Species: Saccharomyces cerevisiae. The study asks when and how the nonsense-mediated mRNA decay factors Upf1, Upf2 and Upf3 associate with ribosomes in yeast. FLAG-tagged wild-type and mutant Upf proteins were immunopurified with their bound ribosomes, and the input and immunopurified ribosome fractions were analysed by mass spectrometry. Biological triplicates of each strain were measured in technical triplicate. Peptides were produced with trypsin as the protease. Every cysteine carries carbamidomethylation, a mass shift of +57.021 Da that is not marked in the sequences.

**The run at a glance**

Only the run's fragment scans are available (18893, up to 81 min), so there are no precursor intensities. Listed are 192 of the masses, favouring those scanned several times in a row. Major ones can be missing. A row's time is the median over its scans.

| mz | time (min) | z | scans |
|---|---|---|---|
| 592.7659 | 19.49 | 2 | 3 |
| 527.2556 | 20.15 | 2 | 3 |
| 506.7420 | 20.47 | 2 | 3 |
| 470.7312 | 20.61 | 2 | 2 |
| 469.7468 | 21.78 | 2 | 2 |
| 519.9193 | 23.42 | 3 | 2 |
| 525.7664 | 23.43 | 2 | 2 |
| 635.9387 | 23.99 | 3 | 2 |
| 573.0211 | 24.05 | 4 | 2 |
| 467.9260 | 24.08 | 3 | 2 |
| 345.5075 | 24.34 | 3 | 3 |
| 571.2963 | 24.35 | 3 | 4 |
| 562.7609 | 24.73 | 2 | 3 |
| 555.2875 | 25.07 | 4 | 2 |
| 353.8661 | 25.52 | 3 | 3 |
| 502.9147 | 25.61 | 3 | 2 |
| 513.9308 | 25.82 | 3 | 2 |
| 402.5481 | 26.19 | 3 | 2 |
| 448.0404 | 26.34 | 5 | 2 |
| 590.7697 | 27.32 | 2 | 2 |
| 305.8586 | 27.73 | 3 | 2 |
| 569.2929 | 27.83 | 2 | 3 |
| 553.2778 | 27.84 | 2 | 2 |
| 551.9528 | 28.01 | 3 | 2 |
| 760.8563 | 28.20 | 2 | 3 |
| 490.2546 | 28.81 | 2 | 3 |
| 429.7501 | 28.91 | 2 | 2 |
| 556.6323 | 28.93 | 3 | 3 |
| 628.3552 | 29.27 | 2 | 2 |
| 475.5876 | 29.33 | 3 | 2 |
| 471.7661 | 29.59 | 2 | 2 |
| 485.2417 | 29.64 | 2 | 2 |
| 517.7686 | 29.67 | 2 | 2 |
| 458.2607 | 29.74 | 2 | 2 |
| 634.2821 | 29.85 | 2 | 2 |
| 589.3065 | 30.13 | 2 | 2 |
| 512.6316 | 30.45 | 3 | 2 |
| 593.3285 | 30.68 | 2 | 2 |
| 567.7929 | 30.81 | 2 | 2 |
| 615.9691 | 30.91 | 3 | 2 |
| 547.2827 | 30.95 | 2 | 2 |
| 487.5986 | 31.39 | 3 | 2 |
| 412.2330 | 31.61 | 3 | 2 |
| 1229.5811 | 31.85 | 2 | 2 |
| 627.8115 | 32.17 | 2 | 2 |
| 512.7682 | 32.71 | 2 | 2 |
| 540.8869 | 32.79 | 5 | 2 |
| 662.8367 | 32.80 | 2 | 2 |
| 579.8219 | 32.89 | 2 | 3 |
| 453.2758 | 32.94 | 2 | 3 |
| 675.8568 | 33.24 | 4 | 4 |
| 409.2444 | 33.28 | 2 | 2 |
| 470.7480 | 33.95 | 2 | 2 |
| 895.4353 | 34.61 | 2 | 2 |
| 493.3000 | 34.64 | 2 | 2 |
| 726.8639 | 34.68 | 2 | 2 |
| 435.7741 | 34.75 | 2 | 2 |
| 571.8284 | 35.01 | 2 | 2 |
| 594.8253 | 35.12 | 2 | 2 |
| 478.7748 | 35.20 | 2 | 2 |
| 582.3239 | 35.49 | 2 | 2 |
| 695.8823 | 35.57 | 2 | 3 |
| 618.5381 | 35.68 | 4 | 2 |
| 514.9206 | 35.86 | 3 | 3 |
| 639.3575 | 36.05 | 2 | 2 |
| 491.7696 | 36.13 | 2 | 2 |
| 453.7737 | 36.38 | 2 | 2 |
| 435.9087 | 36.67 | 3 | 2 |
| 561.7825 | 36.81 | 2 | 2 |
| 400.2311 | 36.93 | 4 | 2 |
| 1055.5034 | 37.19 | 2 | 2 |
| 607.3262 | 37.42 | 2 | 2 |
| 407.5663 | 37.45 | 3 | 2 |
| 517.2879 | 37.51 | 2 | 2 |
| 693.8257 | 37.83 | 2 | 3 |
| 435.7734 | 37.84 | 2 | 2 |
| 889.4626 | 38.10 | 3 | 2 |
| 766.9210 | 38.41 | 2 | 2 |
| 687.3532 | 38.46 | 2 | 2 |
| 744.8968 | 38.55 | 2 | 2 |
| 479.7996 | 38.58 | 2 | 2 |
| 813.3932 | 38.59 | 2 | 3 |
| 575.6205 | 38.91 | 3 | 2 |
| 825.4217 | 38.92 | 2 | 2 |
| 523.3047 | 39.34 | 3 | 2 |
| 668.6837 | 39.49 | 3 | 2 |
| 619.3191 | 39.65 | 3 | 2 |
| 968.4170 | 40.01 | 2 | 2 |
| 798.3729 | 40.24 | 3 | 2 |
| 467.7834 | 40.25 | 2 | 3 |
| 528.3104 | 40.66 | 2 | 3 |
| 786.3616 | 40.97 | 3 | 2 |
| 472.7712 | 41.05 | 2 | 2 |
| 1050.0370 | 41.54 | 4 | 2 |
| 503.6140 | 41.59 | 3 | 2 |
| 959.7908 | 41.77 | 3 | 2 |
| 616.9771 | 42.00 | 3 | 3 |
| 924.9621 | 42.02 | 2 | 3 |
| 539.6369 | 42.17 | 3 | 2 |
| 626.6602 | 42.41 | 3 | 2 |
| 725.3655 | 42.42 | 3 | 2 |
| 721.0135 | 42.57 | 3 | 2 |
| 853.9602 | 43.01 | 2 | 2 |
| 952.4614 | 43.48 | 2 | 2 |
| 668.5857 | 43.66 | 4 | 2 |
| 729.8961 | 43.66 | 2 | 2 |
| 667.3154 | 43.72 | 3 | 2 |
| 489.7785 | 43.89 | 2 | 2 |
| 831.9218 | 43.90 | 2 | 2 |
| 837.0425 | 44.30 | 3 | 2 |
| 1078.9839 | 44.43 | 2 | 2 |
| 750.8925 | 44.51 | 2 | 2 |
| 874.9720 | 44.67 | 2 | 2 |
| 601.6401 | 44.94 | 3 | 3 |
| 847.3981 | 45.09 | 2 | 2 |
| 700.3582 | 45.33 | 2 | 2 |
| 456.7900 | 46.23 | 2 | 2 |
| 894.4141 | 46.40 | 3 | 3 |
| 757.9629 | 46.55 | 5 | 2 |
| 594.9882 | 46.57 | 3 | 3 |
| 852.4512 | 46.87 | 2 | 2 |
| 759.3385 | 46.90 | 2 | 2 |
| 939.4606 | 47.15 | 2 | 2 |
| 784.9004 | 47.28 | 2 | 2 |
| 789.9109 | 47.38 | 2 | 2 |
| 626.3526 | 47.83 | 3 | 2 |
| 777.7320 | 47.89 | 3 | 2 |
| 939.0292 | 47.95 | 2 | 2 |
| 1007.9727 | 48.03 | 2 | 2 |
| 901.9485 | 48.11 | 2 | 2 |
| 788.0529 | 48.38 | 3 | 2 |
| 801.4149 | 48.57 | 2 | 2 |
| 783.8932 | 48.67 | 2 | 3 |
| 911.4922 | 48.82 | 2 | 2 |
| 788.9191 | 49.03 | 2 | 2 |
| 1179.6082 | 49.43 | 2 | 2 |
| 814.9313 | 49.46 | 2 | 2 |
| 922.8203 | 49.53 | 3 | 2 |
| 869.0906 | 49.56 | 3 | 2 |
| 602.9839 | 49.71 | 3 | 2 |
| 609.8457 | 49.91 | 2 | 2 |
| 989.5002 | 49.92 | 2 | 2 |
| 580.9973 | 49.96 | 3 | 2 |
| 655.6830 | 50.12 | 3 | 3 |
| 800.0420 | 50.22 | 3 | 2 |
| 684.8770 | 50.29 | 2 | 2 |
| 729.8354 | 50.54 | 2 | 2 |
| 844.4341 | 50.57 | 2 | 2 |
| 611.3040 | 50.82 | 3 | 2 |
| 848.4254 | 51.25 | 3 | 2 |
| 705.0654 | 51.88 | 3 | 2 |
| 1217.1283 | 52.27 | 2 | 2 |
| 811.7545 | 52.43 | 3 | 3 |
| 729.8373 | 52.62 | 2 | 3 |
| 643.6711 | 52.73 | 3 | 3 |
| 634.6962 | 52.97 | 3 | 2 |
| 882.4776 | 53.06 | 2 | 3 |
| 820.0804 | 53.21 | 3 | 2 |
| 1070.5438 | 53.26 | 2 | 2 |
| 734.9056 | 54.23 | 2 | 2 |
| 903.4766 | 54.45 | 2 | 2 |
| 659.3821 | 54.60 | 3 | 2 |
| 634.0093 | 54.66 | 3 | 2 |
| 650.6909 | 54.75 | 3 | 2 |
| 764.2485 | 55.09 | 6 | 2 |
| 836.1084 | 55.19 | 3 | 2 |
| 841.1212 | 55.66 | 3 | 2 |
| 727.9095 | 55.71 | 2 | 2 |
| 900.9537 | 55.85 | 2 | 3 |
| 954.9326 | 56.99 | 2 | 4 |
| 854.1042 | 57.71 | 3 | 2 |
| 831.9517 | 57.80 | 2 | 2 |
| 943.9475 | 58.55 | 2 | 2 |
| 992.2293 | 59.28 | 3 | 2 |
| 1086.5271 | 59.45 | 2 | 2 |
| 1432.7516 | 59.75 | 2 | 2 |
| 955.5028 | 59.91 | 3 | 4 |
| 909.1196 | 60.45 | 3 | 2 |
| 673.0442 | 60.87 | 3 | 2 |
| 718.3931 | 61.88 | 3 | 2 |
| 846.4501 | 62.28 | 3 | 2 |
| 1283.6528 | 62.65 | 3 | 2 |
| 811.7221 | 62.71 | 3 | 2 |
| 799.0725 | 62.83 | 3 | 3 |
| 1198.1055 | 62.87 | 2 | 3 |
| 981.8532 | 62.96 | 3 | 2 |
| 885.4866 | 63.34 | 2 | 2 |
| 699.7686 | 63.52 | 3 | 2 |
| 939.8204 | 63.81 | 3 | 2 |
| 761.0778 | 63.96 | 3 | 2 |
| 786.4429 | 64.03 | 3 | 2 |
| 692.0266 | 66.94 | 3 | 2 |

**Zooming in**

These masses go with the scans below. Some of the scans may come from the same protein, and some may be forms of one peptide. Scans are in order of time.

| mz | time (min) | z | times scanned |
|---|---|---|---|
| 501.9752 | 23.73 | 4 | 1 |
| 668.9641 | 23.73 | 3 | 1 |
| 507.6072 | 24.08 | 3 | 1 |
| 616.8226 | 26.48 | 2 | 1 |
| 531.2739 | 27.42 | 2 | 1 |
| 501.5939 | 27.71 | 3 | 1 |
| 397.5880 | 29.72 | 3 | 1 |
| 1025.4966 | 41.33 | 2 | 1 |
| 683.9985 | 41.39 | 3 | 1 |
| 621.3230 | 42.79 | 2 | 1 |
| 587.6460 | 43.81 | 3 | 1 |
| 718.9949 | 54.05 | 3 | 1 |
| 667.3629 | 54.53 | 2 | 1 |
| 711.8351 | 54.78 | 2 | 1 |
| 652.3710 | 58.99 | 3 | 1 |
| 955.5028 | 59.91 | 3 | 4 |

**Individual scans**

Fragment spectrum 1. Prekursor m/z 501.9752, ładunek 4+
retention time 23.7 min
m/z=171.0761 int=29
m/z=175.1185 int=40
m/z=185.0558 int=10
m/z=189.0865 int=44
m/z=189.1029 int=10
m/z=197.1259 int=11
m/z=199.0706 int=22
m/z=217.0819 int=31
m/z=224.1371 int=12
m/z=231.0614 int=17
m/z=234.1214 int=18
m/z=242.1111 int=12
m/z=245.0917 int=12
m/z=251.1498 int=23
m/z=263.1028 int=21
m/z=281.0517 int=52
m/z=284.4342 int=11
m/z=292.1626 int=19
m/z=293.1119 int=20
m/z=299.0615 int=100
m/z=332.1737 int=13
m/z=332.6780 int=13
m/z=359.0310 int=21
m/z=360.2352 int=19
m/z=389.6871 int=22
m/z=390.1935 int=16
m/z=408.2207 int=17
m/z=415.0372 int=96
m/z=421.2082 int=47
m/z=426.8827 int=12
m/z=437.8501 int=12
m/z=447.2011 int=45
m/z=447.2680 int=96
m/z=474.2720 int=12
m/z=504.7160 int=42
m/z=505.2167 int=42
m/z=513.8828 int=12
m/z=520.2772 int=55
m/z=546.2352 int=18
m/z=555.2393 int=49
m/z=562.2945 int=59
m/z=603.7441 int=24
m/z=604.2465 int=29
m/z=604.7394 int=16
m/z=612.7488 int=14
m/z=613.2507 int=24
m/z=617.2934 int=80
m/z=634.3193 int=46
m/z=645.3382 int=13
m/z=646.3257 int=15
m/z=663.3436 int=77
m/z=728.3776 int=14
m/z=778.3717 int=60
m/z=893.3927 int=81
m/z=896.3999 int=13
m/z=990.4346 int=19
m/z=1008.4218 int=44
Shortlist:
1. KYEVNFDTDDDTDSGKR (confident)
Protein: Protein BCP1 (BCP1, Q06338)
Explained peaks: y1 175.1185; internal-DT-CO 189.0865; internal-DT-H2O 199.0706; internal-DT 217.0819; y4(2+) 224.1371; internal-DD 231.0614; internal-FD 263.1028; b2 292.1626; internal-YE 293.1119; y6(2+) 332.1737; y3 360.2352; y7(2+) 389.6871; b3 421.2082; y8(2+) 447.2011; y4 447.2680; y9(2+) 504.7160; y9(2+)+i 505.2167; b4 520.2772; y10-H2O(2+) 546.2352; y10(2+) 555.2393; y5 562.2945; y11-H2O(2+) 603.7441; y11-NH3(2+) 604.2465; y11(2+) 612.7488; b5-NH3 617.2934; b5 634.3193; y6-H2O 645.3382; y6 663.3436; y7 778.3717; y8 893.3927; y9 1008.4218

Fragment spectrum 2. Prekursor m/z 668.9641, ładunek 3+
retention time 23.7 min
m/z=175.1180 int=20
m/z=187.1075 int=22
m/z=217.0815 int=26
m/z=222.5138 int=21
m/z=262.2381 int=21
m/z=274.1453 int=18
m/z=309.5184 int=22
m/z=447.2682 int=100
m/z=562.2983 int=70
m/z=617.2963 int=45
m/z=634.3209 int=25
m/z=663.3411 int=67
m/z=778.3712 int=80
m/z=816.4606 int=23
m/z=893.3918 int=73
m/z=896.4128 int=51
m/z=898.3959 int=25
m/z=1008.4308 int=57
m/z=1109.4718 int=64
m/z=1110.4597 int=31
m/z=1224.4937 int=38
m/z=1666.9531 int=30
Same neutral mass as scan 1, in a different charge state and at about the same time. Recurring here: scan 1's b5, y1, y4, y5, y6, y7, y8 and y9.
Shortlist:
1. KYEVNFDTDDDTDSGKR (confident)
Protein: Protein BCP1 (BCP1, Q06338)
Explained peaks: y1 175.1180; internal-DT 217.0815; y4 447.2682; y5 562.2983; b5-NH3 617.2963; b5 634.3209; y6 663.3411; y7 778.3712; y8 893.3918; b7 896.4128; y9 1008.4308; y10 1109.4718; y11 1224.4937

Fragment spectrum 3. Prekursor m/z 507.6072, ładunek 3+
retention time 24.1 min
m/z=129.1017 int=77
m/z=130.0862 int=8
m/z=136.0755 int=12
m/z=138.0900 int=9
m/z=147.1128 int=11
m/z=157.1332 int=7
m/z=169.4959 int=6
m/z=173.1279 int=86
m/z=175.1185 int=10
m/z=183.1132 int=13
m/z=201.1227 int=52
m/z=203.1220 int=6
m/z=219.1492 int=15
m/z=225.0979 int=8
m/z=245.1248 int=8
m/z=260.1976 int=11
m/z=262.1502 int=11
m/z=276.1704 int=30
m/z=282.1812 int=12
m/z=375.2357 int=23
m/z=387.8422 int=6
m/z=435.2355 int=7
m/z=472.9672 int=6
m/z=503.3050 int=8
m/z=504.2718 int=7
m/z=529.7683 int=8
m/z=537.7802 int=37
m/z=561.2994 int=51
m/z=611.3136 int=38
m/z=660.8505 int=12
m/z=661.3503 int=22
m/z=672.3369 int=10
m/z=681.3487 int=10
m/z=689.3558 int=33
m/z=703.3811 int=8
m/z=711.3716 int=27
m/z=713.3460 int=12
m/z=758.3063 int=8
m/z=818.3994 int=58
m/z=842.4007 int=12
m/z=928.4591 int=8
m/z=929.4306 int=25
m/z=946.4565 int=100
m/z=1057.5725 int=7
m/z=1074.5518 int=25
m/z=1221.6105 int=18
Shortlist:
1. VTVFKQEQGEISR (confident)
Protein: T-complex protein 1 subunit theta (CCT8, P47079)
Explained peaks: a2 173.1279; y1 175.1185; b2-H2O 183.1132; b2 201.1227; y2-NH3 245.1248; y2 262.1502; internal-FK 276.1704; b3-H2O 282.1812; y3 375.2357; y4 504.2718; y9(2+) 537.7802; y5 561.2994; y10(2+) 611.3136; y11(2+) 660.8505; y6 689.3558; y12(2+) 711.3716; y7 818.3994; y8-NH3 929.4306; y8 946.4565; y9 1074.5518; y10 1221.6105

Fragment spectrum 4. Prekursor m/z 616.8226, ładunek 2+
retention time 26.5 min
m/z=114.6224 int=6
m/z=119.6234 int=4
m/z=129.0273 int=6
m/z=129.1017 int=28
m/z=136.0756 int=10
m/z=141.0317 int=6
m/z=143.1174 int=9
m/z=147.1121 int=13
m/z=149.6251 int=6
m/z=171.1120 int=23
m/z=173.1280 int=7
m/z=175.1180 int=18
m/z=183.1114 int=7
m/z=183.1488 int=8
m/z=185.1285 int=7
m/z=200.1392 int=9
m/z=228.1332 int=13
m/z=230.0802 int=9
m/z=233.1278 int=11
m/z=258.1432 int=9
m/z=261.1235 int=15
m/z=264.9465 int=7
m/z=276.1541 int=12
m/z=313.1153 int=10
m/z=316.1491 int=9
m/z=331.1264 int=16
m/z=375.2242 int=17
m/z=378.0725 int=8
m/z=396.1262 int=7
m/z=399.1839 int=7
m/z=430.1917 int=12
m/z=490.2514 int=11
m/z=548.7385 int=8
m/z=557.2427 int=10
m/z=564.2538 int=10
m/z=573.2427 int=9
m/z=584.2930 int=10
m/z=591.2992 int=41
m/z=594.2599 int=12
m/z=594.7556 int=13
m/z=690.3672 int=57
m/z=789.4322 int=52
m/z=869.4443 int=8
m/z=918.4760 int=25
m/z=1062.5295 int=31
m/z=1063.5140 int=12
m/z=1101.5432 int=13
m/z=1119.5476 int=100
Shortlist:
1. IGGSEVVTDVEK (confident)
Protein: Histone acetyltransferase GCN5 (GCN5, Q03330)
Explained peaks: y1-H2O 129.1017; a2 143.1174; y1 147.1121; b2 171.1120; a3 200.1392; b3 228.1332; y2-H2O 258.1432; y2 276.1541; internal-SEV 316.1491; internal-GGSE 331.1264; y3 375.2242; y4 490.2514; y5 591.2992; y6 690.3672; y7 789.4322; y8 918.4760; y10 1062.5295; y11-H2O 1101.5432; y11 1119.5476

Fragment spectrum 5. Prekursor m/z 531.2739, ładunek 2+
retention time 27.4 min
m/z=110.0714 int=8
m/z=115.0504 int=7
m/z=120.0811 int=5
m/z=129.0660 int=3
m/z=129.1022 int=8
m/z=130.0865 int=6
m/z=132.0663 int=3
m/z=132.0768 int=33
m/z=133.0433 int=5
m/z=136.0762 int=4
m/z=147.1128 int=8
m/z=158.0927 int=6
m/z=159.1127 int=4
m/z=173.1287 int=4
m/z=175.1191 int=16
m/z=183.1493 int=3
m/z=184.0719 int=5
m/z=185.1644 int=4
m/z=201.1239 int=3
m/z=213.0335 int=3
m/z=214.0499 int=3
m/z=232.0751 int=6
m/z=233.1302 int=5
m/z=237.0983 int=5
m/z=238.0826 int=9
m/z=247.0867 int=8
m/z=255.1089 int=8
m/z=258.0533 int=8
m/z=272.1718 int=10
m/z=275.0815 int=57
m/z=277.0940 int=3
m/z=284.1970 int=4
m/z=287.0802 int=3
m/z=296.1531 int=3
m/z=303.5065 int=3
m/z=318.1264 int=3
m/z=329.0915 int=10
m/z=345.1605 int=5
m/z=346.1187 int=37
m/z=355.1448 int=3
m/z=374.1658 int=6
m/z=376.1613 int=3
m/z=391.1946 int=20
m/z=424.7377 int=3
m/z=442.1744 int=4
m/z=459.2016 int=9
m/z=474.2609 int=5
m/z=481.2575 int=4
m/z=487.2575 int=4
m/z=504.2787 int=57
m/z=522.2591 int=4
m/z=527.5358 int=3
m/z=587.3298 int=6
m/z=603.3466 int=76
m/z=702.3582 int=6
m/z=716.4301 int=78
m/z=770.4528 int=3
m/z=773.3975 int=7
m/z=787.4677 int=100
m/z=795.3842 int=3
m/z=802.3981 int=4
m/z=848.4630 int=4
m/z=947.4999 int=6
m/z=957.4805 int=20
Shortlist:
1. NCALVLSER (confident)
Protein: Protein BCP1 (BCP1, Q06338)
Explained peaks: imm(C(cam)) 133.0433; y1-NH3 158.0927; internal-LS-CO 173.1287; y1 175.1191; internal-LS 201.1239; internal-CA 232.0751; a2 247.0867; b2-NH3 258.0533; b2 275.0815; internal-ALV 284.1970; a3 318.1264; b3-NH3 329.0915; internal-CAL 345.1605; b3 346.1187; y3-NH3 374.1658; y3 391.1946; b4-NH3 442.1744; b4 459.2016; y4 504.2787; y5 603.3466; y6 716.4301; y7 787.4677; y8 947.4999

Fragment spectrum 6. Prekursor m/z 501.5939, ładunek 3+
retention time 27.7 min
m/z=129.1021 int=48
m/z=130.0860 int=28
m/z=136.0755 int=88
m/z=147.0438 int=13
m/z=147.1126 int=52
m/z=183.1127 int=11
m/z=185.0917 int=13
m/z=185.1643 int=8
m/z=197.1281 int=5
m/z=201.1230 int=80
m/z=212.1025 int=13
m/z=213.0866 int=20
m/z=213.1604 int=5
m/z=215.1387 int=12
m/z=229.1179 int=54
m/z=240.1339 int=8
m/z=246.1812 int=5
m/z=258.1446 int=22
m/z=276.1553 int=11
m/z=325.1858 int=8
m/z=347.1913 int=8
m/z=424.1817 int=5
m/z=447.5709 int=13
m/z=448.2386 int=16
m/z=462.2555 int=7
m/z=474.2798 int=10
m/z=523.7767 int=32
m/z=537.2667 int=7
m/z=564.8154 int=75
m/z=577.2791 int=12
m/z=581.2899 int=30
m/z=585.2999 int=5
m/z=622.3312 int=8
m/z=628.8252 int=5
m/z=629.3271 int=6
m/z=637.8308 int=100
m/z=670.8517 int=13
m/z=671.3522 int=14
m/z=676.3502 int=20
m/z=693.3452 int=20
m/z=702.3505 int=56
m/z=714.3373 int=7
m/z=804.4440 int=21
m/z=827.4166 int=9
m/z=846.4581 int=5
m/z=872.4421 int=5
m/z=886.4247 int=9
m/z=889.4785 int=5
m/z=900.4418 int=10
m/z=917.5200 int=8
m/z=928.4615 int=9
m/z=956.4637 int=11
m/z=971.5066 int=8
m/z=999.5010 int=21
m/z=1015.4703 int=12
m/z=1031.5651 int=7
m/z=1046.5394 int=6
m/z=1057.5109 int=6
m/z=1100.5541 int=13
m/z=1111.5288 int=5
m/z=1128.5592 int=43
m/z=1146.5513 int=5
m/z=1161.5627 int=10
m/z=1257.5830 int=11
Shortlist:
1. VELDAERIETAEK (confident)
Protein: Suppressor protein STM1 (STM1, P39015)
Explained peaks: y1-H2O 129.1021; y1-NH3 130.0860; y1 147.1126; a2 201.1230; b2 229.1179; y2-H2O 258.1446; y2 276.1553; y3 347.1913; y4 448.2386; y9(2+) 523.7767; y5 577.2791; y10(2+) 581.2899; y11-H2O(2+) 628.8252; y11-H2O(2+)+i 629.3271; y11(2+) 637.8308; y12-H2O(2+) 693.3452; y12(2+) 702.3505; y7 846.4581; y9 1046.5394; y10 1161.5627

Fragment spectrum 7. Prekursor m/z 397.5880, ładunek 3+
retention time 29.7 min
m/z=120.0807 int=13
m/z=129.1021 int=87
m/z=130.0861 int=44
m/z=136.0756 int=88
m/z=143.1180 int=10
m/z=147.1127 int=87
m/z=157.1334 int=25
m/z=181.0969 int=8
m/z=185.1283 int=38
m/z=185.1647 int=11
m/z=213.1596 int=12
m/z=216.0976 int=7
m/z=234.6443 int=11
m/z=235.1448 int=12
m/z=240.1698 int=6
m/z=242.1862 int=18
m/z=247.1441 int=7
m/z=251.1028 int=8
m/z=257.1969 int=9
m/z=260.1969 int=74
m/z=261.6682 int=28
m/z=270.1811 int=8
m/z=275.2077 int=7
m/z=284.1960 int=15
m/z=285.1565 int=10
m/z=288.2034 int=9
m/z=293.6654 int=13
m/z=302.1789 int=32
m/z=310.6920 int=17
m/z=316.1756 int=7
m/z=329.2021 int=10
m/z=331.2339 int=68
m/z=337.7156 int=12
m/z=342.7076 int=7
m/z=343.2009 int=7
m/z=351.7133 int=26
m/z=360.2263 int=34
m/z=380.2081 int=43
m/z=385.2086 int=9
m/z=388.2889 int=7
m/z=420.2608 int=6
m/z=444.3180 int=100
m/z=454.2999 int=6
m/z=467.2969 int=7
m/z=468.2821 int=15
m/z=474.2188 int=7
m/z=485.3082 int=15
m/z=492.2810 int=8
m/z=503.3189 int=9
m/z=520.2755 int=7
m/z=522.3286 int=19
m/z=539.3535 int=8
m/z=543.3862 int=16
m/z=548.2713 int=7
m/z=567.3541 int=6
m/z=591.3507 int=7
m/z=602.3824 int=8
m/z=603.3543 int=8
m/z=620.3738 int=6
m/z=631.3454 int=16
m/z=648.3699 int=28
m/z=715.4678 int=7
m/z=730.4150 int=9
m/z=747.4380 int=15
Shortlist:
1. KKLDYVLALK (confident)
Protein: Small ribosomal subunit protein uS4A (RPS9A, O13516) (or a close relative)
Explained peaks: b2(2+) 129.1021; y1-NH3 130.0861; imm(Y) 136.0756; y1 147.1127; internal-LA-CO 157.1334; internal-LA 185.1283; internal-VL-CO 185.1647; internal-VL 213.1596; b4-NH3(2+) 234.6443; b2-NH3 240.1698; y2-H2O 242.1862; b2 257.1969; y2 260.1969; internal-VLA 284.1960; b5-NH3(2+) 316.1756; y3 331.2339; y4 444.3180; b4-H2O 467.2969; b4-NH3 468.2821; b4 485.3082; internal-KLDY 520.2755; y5 543.3862; a5 620.3738; b5-NH3 631.3454; b5 648.3699; b6-NH3 730.4150; b6 747.4380

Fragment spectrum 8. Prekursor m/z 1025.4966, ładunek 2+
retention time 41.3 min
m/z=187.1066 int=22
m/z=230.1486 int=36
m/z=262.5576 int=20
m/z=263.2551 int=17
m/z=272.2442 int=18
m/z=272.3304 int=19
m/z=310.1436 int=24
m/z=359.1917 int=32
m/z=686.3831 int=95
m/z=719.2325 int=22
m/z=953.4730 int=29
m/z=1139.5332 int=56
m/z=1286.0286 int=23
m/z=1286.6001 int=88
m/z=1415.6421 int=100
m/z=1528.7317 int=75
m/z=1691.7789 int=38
Shortlist:
1. TKEYLEFDATFVESNTR (fairly confident)
Protein: Suppressor protein STM1 (STM1, P39015)
Explained peaks: b2 230.1486; b3 359.1917; y8 953.4730; y10 1139.5332; y11 1286.6001; y12 1415.6421; y13 1528.7317; y14 1691.7789

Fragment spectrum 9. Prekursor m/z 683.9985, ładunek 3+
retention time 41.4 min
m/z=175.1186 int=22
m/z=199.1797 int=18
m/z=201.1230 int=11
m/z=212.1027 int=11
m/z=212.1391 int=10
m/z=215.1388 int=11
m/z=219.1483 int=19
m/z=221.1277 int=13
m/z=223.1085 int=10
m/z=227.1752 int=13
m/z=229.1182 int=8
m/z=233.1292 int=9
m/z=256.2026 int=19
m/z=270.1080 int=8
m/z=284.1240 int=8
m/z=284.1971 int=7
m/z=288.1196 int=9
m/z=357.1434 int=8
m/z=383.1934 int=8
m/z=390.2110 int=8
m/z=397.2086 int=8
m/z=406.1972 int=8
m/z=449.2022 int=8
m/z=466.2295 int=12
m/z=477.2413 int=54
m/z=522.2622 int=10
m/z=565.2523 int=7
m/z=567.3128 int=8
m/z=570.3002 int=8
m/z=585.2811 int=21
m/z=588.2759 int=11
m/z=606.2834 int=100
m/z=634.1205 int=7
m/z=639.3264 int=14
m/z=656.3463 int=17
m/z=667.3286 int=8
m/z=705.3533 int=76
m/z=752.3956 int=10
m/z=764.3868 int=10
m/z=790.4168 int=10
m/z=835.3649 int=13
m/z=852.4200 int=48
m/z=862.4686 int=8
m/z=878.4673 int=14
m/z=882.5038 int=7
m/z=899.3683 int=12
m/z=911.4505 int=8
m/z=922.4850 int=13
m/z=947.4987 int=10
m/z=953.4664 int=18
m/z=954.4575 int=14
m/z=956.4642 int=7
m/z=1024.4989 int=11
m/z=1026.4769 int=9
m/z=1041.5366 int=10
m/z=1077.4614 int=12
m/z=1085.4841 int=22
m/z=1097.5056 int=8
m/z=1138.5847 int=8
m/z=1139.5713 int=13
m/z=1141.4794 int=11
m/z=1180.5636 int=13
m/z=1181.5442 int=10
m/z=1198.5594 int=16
Shortlist:
1. TKEYLEFDATFVESNTR (confident)
Protein: Suppressor protein STM1 (STM1, P39015)
Explained peaks: y1 175.1186; internal-VE-CO 201.1230; b2-H2O 212.1391; internal-VE 229.1182; internal-DAT-H2O 270.1080; internal-DAT 288.1196; y3 390.2110; internal-EYL 406.1972; y4 477.2413; y5-H2O 588.2759; y5 606.2834; y6 705.3533; b6 764.3868; y7 852.4200; b7 911.4505; y8 953.4664; y9 1024.4989; b8 1026.4769; b9 1097.5056; b10-NH3 1181.5442; b10 1198.5594

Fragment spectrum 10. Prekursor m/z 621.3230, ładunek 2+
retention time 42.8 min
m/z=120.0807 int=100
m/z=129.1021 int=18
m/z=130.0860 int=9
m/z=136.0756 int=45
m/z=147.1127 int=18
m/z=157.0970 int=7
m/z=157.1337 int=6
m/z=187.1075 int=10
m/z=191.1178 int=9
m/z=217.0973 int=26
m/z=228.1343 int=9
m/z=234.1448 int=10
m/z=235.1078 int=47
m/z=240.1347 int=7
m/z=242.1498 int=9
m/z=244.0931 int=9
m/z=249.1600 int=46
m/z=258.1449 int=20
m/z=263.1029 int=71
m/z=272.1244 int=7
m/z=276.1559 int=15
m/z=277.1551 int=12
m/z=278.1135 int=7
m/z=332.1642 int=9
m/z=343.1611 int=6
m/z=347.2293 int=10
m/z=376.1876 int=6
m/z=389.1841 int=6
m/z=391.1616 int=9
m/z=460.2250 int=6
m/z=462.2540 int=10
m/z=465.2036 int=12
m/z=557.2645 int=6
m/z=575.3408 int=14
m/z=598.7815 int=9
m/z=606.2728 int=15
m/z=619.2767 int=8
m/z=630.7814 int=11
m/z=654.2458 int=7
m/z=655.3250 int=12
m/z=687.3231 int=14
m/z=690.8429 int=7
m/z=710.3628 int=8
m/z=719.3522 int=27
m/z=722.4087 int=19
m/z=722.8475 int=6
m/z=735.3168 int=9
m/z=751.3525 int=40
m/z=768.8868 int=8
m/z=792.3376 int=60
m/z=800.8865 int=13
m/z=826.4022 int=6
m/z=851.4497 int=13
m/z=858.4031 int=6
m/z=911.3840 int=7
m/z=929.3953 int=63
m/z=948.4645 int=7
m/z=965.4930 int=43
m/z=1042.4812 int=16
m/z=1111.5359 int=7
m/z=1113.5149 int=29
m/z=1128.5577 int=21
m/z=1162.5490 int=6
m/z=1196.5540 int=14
Shortlist:
1. IYNEFLDLSK (confident)
Protein: Diphthine--ammonia ligase (DPH6, Q12429)
Explained peaks: imm(F) 120.0807; y1-H2O 129.1021; y1-NH3 130.0860; imm(Y) 136.0756; y1 147.1127; y2 234.1448; a2 249.1600; b2 277.1551; y3 347.2293; internal-FLD 376.1876; internal-NEF 391.1616; y4 462.2540; y5 575.3408; y6 722.4087; y7 851.4497; y8-NH3 948.4645; y8 965.4930; y9-NH3 1111.5359; y9 1128.5577

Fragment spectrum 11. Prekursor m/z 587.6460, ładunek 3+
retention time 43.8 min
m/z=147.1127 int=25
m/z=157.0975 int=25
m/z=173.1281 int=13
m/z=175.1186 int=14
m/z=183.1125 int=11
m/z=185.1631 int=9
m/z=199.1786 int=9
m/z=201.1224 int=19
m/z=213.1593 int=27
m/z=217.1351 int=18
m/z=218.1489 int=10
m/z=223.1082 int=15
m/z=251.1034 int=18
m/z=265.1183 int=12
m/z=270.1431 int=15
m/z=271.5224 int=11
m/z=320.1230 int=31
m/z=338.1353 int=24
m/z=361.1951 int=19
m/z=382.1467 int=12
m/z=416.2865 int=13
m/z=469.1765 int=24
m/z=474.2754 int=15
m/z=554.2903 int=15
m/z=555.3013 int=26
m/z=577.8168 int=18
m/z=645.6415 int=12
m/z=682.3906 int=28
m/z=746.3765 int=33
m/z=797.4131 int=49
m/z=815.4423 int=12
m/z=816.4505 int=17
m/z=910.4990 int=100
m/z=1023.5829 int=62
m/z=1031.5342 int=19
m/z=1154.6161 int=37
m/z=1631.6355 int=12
Shortlist:
1. GVISSYMILDHEGLVK (confident)
Protein: Protein BCP1 (BCP1, Q06338)
Explained peaks: y1 147.1127; b2 157.0975; internal-IS-CO 173.1281; internal-IS-H2O 183.1125; internal-VI-CO 185.1631; internal-IS 201.1224; internal-VI 213.1593; internal-SY-CO 223.1082; internal-SY 251.1034; internal-SSY-H2O 320.1230; internal-SSY 338.1353; y4 416.2865; internal-SSYM 469.1765; y10(2+) 577.8168; y6 682.3906; y13(2+) 746.3765; y7 797.4131; y8 910.4990; y9 1023.5829; y10 1154.6161

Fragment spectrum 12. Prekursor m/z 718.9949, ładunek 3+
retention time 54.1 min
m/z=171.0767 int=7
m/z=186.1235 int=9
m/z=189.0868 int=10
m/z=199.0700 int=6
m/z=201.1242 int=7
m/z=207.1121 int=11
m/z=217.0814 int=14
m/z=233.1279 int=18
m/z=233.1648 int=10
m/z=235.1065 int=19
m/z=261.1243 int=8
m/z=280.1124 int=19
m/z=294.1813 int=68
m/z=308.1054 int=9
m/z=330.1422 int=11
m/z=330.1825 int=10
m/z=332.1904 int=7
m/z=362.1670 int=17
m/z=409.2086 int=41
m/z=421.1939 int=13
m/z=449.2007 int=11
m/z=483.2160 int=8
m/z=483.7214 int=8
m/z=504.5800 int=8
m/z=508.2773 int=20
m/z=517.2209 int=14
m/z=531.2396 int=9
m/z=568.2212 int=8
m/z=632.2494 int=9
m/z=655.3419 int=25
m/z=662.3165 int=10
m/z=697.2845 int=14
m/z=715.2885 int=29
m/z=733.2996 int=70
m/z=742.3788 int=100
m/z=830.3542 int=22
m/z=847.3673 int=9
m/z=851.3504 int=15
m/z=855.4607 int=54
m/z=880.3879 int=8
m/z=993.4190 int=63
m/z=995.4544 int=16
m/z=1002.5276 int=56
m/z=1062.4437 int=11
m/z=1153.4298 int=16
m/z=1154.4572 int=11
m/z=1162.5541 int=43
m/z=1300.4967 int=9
Shortlist:
1. TDGKESDPYCFLSFVDFK (confident)
Protein: Protein BCP1 (BCP1, Q06338)
Explained peaks: internal-GK 186.1235; a2 189.0868; b2-H2O 199.0700; internal-LS 201.1242; internal-SF-CO 207.1121; b2 217.0814; internal-PY-CO 233.1279; internal-SF 235.1065; internal-PY 261.1243; internal-CF-CO 280.1124; y2 294.1813; internal-CF 308.1054; y3 409.2086; internal-SFVD 449.2007; y4 508.2773; b5 531.2396; b10-H2O(2+) 568.2212; y5 655.3419; b7-H2O 715.2885; b7 733.2996; y6 742.3788; b8 830.3542; y7 855.4607; b9 993.4190; y8 1002.5276; y9 1162.5541; b11 1300.4967

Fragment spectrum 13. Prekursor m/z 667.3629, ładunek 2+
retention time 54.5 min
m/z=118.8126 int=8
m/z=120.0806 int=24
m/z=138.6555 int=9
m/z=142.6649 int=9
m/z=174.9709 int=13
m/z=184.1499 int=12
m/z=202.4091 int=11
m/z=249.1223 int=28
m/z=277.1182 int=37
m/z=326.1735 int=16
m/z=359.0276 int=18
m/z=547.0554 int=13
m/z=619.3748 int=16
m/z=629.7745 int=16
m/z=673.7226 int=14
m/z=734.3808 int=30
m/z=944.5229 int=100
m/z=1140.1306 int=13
Shortlist:
1. EFIPLDVMLTR (fairly confident)
Protein: ABC1 family protein MCP2 (MCP2, Q06567)
Explained peaks: imm(F) 120.0806; a2 249.1223; b2 277.1182; internal-PLD 326.1735; y6 734.3808; y8 944.5229

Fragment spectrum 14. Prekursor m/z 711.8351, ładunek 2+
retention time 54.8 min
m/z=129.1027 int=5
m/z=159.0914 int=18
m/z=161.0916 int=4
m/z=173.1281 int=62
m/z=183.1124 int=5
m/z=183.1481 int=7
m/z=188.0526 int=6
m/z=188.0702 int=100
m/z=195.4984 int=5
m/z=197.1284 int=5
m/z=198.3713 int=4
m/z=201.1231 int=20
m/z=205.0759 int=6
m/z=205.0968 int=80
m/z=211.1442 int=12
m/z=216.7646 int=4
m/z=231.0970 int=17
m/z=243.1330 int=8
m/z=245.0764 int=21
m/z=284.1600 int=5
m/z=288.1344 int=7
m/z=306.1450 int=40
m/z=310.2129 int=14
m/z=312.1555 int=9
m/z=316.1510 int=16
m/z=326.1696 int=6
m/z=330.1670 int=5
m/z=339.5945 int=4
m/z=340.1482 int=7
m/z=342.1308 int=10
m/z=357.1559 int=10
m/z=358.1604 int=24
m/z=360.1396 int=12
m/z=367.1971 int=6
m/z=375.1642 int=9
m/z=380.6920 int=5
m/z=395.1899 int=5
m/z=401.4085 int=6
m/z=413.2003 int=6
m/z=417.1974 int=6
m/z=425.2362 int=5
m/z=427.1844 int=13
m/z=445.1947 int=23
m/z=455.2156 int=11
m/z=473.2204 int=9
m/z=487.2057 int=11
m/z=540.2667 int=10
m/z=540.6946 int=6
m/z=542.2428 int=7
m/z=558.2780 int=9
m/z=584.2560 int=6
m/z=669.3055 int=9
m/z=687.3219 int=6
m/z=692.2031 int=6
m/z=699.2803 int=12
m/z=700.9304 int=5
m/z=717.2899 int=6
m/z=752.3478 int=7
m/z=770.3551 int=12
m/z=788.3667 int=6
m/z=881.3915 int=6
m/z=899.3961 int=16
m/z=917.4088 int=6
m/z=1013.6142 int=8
Shortlist:
1. SIDELETEISTW (confident)
Protein: Protein BCP1 (BCP1, Q06338)
Explained peaks: imm(W) 159.0914; a2 173.1281; b2-H2O 183.1124; b2 201.1231; y1 205.0968; internal-ET 231.0970; internal-EL 243.1330; internal-DE 245.0764; y2-H2O 288.1344; y2 306.1450; internal-EIS-H2O 312.1555; b3 316.1510; internal-EIS 330.1670; internal-IDE-H2O 340.1482; internal-ETE-H2O 342.1308; internal-IDE 358.1604; internal-ETE 360.1396; y3-H2O 375.1642; a4 417.1974; b4-H2O 427.1844; b4 445.1947; internal-DELE 487.2057; b5-H2O 540.2667; b5 558.2780; b6-H2O 669.3055; b6 687.3219; b7-H2O 770.3551; b7 788.3667; b8-H2O 899.3961; b8 917.4088

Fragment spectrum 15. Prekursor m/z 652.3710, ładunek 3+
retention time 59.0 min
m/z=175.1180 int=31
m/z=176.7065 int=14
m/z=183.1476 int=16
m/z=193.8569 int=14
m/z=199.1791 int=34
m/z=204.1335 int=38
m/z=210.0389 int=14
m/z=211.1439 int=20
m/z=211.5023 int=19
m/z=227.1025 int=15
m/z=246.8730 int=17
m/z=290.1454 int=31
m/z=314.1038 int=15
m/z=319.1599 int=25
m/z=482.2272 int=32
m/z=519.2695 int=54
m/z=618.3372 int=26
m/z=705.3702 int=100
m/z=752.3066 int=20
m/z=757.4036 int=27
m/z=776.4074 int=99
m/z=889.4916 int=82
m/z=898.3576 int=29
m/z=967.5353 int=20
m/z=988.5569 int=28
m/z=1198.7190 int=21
Shortlist:
1. LIQSDSIPLVLASVACIR (fairly confident)
Protein: Vacuolar protein 8 (VAC8, P39968)
Explained peaks: y1 175.1180; internal-IP-CO 183.1476; a2 199.1791; internal-IP 211.1439; y4 519.2695; y5 618.3372; y6 705.3702; b7 757.4036; y7 776.4074; y8 889.4916; b9 967.5353; y9 988.5569

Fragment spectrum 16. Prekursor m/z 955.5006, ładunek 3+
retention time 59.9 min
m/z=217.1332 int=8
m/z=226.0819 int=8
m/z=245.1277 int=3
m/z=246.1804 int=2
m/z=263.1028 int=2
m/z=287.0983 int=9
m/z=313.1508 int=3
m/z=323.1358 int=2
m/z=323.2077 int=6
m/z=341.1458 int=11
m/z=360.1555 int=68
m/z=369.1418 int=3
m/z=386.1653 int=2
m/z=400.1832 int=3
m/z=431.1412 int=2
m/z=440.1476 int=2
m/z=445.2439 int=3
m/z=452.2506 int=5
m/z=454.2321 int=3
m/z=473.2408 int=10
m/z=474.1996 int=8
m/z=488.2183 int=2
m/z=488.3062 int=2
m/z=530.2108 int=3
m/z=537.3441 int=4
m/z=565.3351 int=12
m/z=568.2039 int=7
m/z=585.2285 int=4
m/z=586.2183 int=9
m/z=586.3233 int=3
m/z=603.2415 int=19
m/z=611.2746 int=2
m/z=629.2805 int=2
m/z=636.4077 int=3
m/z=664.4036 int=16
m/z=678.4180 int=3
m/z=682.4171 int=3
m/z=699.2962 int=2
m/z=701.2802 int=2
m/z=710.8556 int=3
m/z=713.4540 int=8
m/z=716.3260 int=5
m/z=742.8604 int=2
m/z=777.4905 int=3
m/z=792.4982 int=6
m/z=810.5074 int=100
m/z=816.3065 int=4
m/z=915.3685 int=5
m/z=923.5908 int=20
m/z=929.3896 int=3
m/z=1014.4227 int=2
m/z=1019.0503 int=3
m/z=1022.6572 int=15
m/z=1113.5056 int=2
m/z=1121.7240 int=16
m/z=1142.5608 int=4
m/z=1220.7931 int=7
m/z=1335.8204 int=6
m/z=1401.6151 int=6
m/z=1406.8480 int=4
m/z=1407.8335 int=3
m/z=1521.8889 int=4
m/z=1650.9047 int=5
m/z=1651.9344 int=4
Shortlist:
1. (+42.01)-SNPFDLLGNDVEDADVVVLPPKEIVK (confident)
Protein: Suppressor protein STM1 (STM1, P39015)
Explained peaks: internal-PF-CO 217.1332; b2-H2O 226.0819; internal-PF 245.1277; y2 246.1804; internal-FD 263.1028; internal-GND 287.0983; a3 313.1508; b3-H2O 323.1358; internal-PPK 323.2077; b3 341.1458; internal-PFD 360.1555; internal-GNDV 386.1653; internal-LGND 400.1832; internal-EDAD 431.1412; internal-PPKE 452.2506; internal-PFDL 473.2408; internal-NPFD 474.1996; b4 488.2183; y4 488.3062; internal-PPKEI 565.3351; b5-H2O 585.2285; b5-NH3 586.2183; internal-PFDLL 586.3233; b5 603.2415; internal-PPKEIV 664.4036; b6-NH3 699.2962; y6 713.4540; b6 716.3260; y7-H2O 792.4982; y7 810.5074; y8 923.5908; y9 1022.6572; y10 1121.7240; y11 1220.7931; y12 1335.8204; y13 1406.8480; y14 1521.8889

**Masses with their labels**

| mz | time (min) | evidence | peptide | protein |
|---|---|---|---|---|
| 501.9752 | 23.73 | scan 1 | KYEVNFDTDDDTDSGKR | BCP1 |
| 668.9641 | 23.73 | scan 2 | KYEVNFDTDDDTDSGKR | BCP1 |
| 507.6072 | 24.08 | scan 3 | VTVFKQEQGEISR | CCT8 |
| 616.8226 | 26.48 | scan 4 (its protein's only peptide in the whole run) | IGGSEVVTDVEK | GCN5 (rests on one peptide) |
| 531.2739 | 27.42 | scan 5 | NCALVLSER | BCP1 |
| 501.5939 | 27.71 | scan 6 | VELDAERIETAEK | STM1 |
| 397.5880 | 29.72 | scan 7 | KKLDYVLALK | RPS9A (or a close relative) |
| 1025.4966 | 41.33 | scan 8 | TKEYLEFDATFVESNTR | STM1 |
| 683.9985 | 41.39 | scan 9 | TKEYLEFDATFVESNTR | STM1 |
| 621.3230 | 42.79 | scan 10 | IYNEFLDLSK | DPH6 |
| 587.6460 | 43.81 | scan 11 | GVISSYMILDHEGLVK | BCP1 |
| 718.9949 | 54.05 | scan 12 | TDGKESDPYCFLSFVDFK | BCP1 |
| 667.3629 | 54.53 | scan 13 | EFIPLDVMLTR | MCP2 |
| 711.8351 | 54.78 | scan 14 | SIDELETEISTW | BCP1 |
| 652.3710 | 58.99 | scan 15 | LIQSDSIPLVLASVACIR | VAC8 |
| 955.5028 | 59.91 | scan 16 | (+42.01)-SNPFDLLGNDVEDADVVVLPPKEIVK | STM1 |

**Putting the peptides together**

- Scans 1, 2, 5, 11, 12 and 14: 5 peptides of Protein BCP1 (BCP1, Q06338). These scans cover residues 102-119, 151-159, 198-214 and 256-283 of its 283 residues.
- Scans 6, 8, 9 and 16: 3 peptides of Suppressor protein STM1 (STM1, P39015). These scans cover residues 2-27, 172-184 and 203-219 of its 273 residues.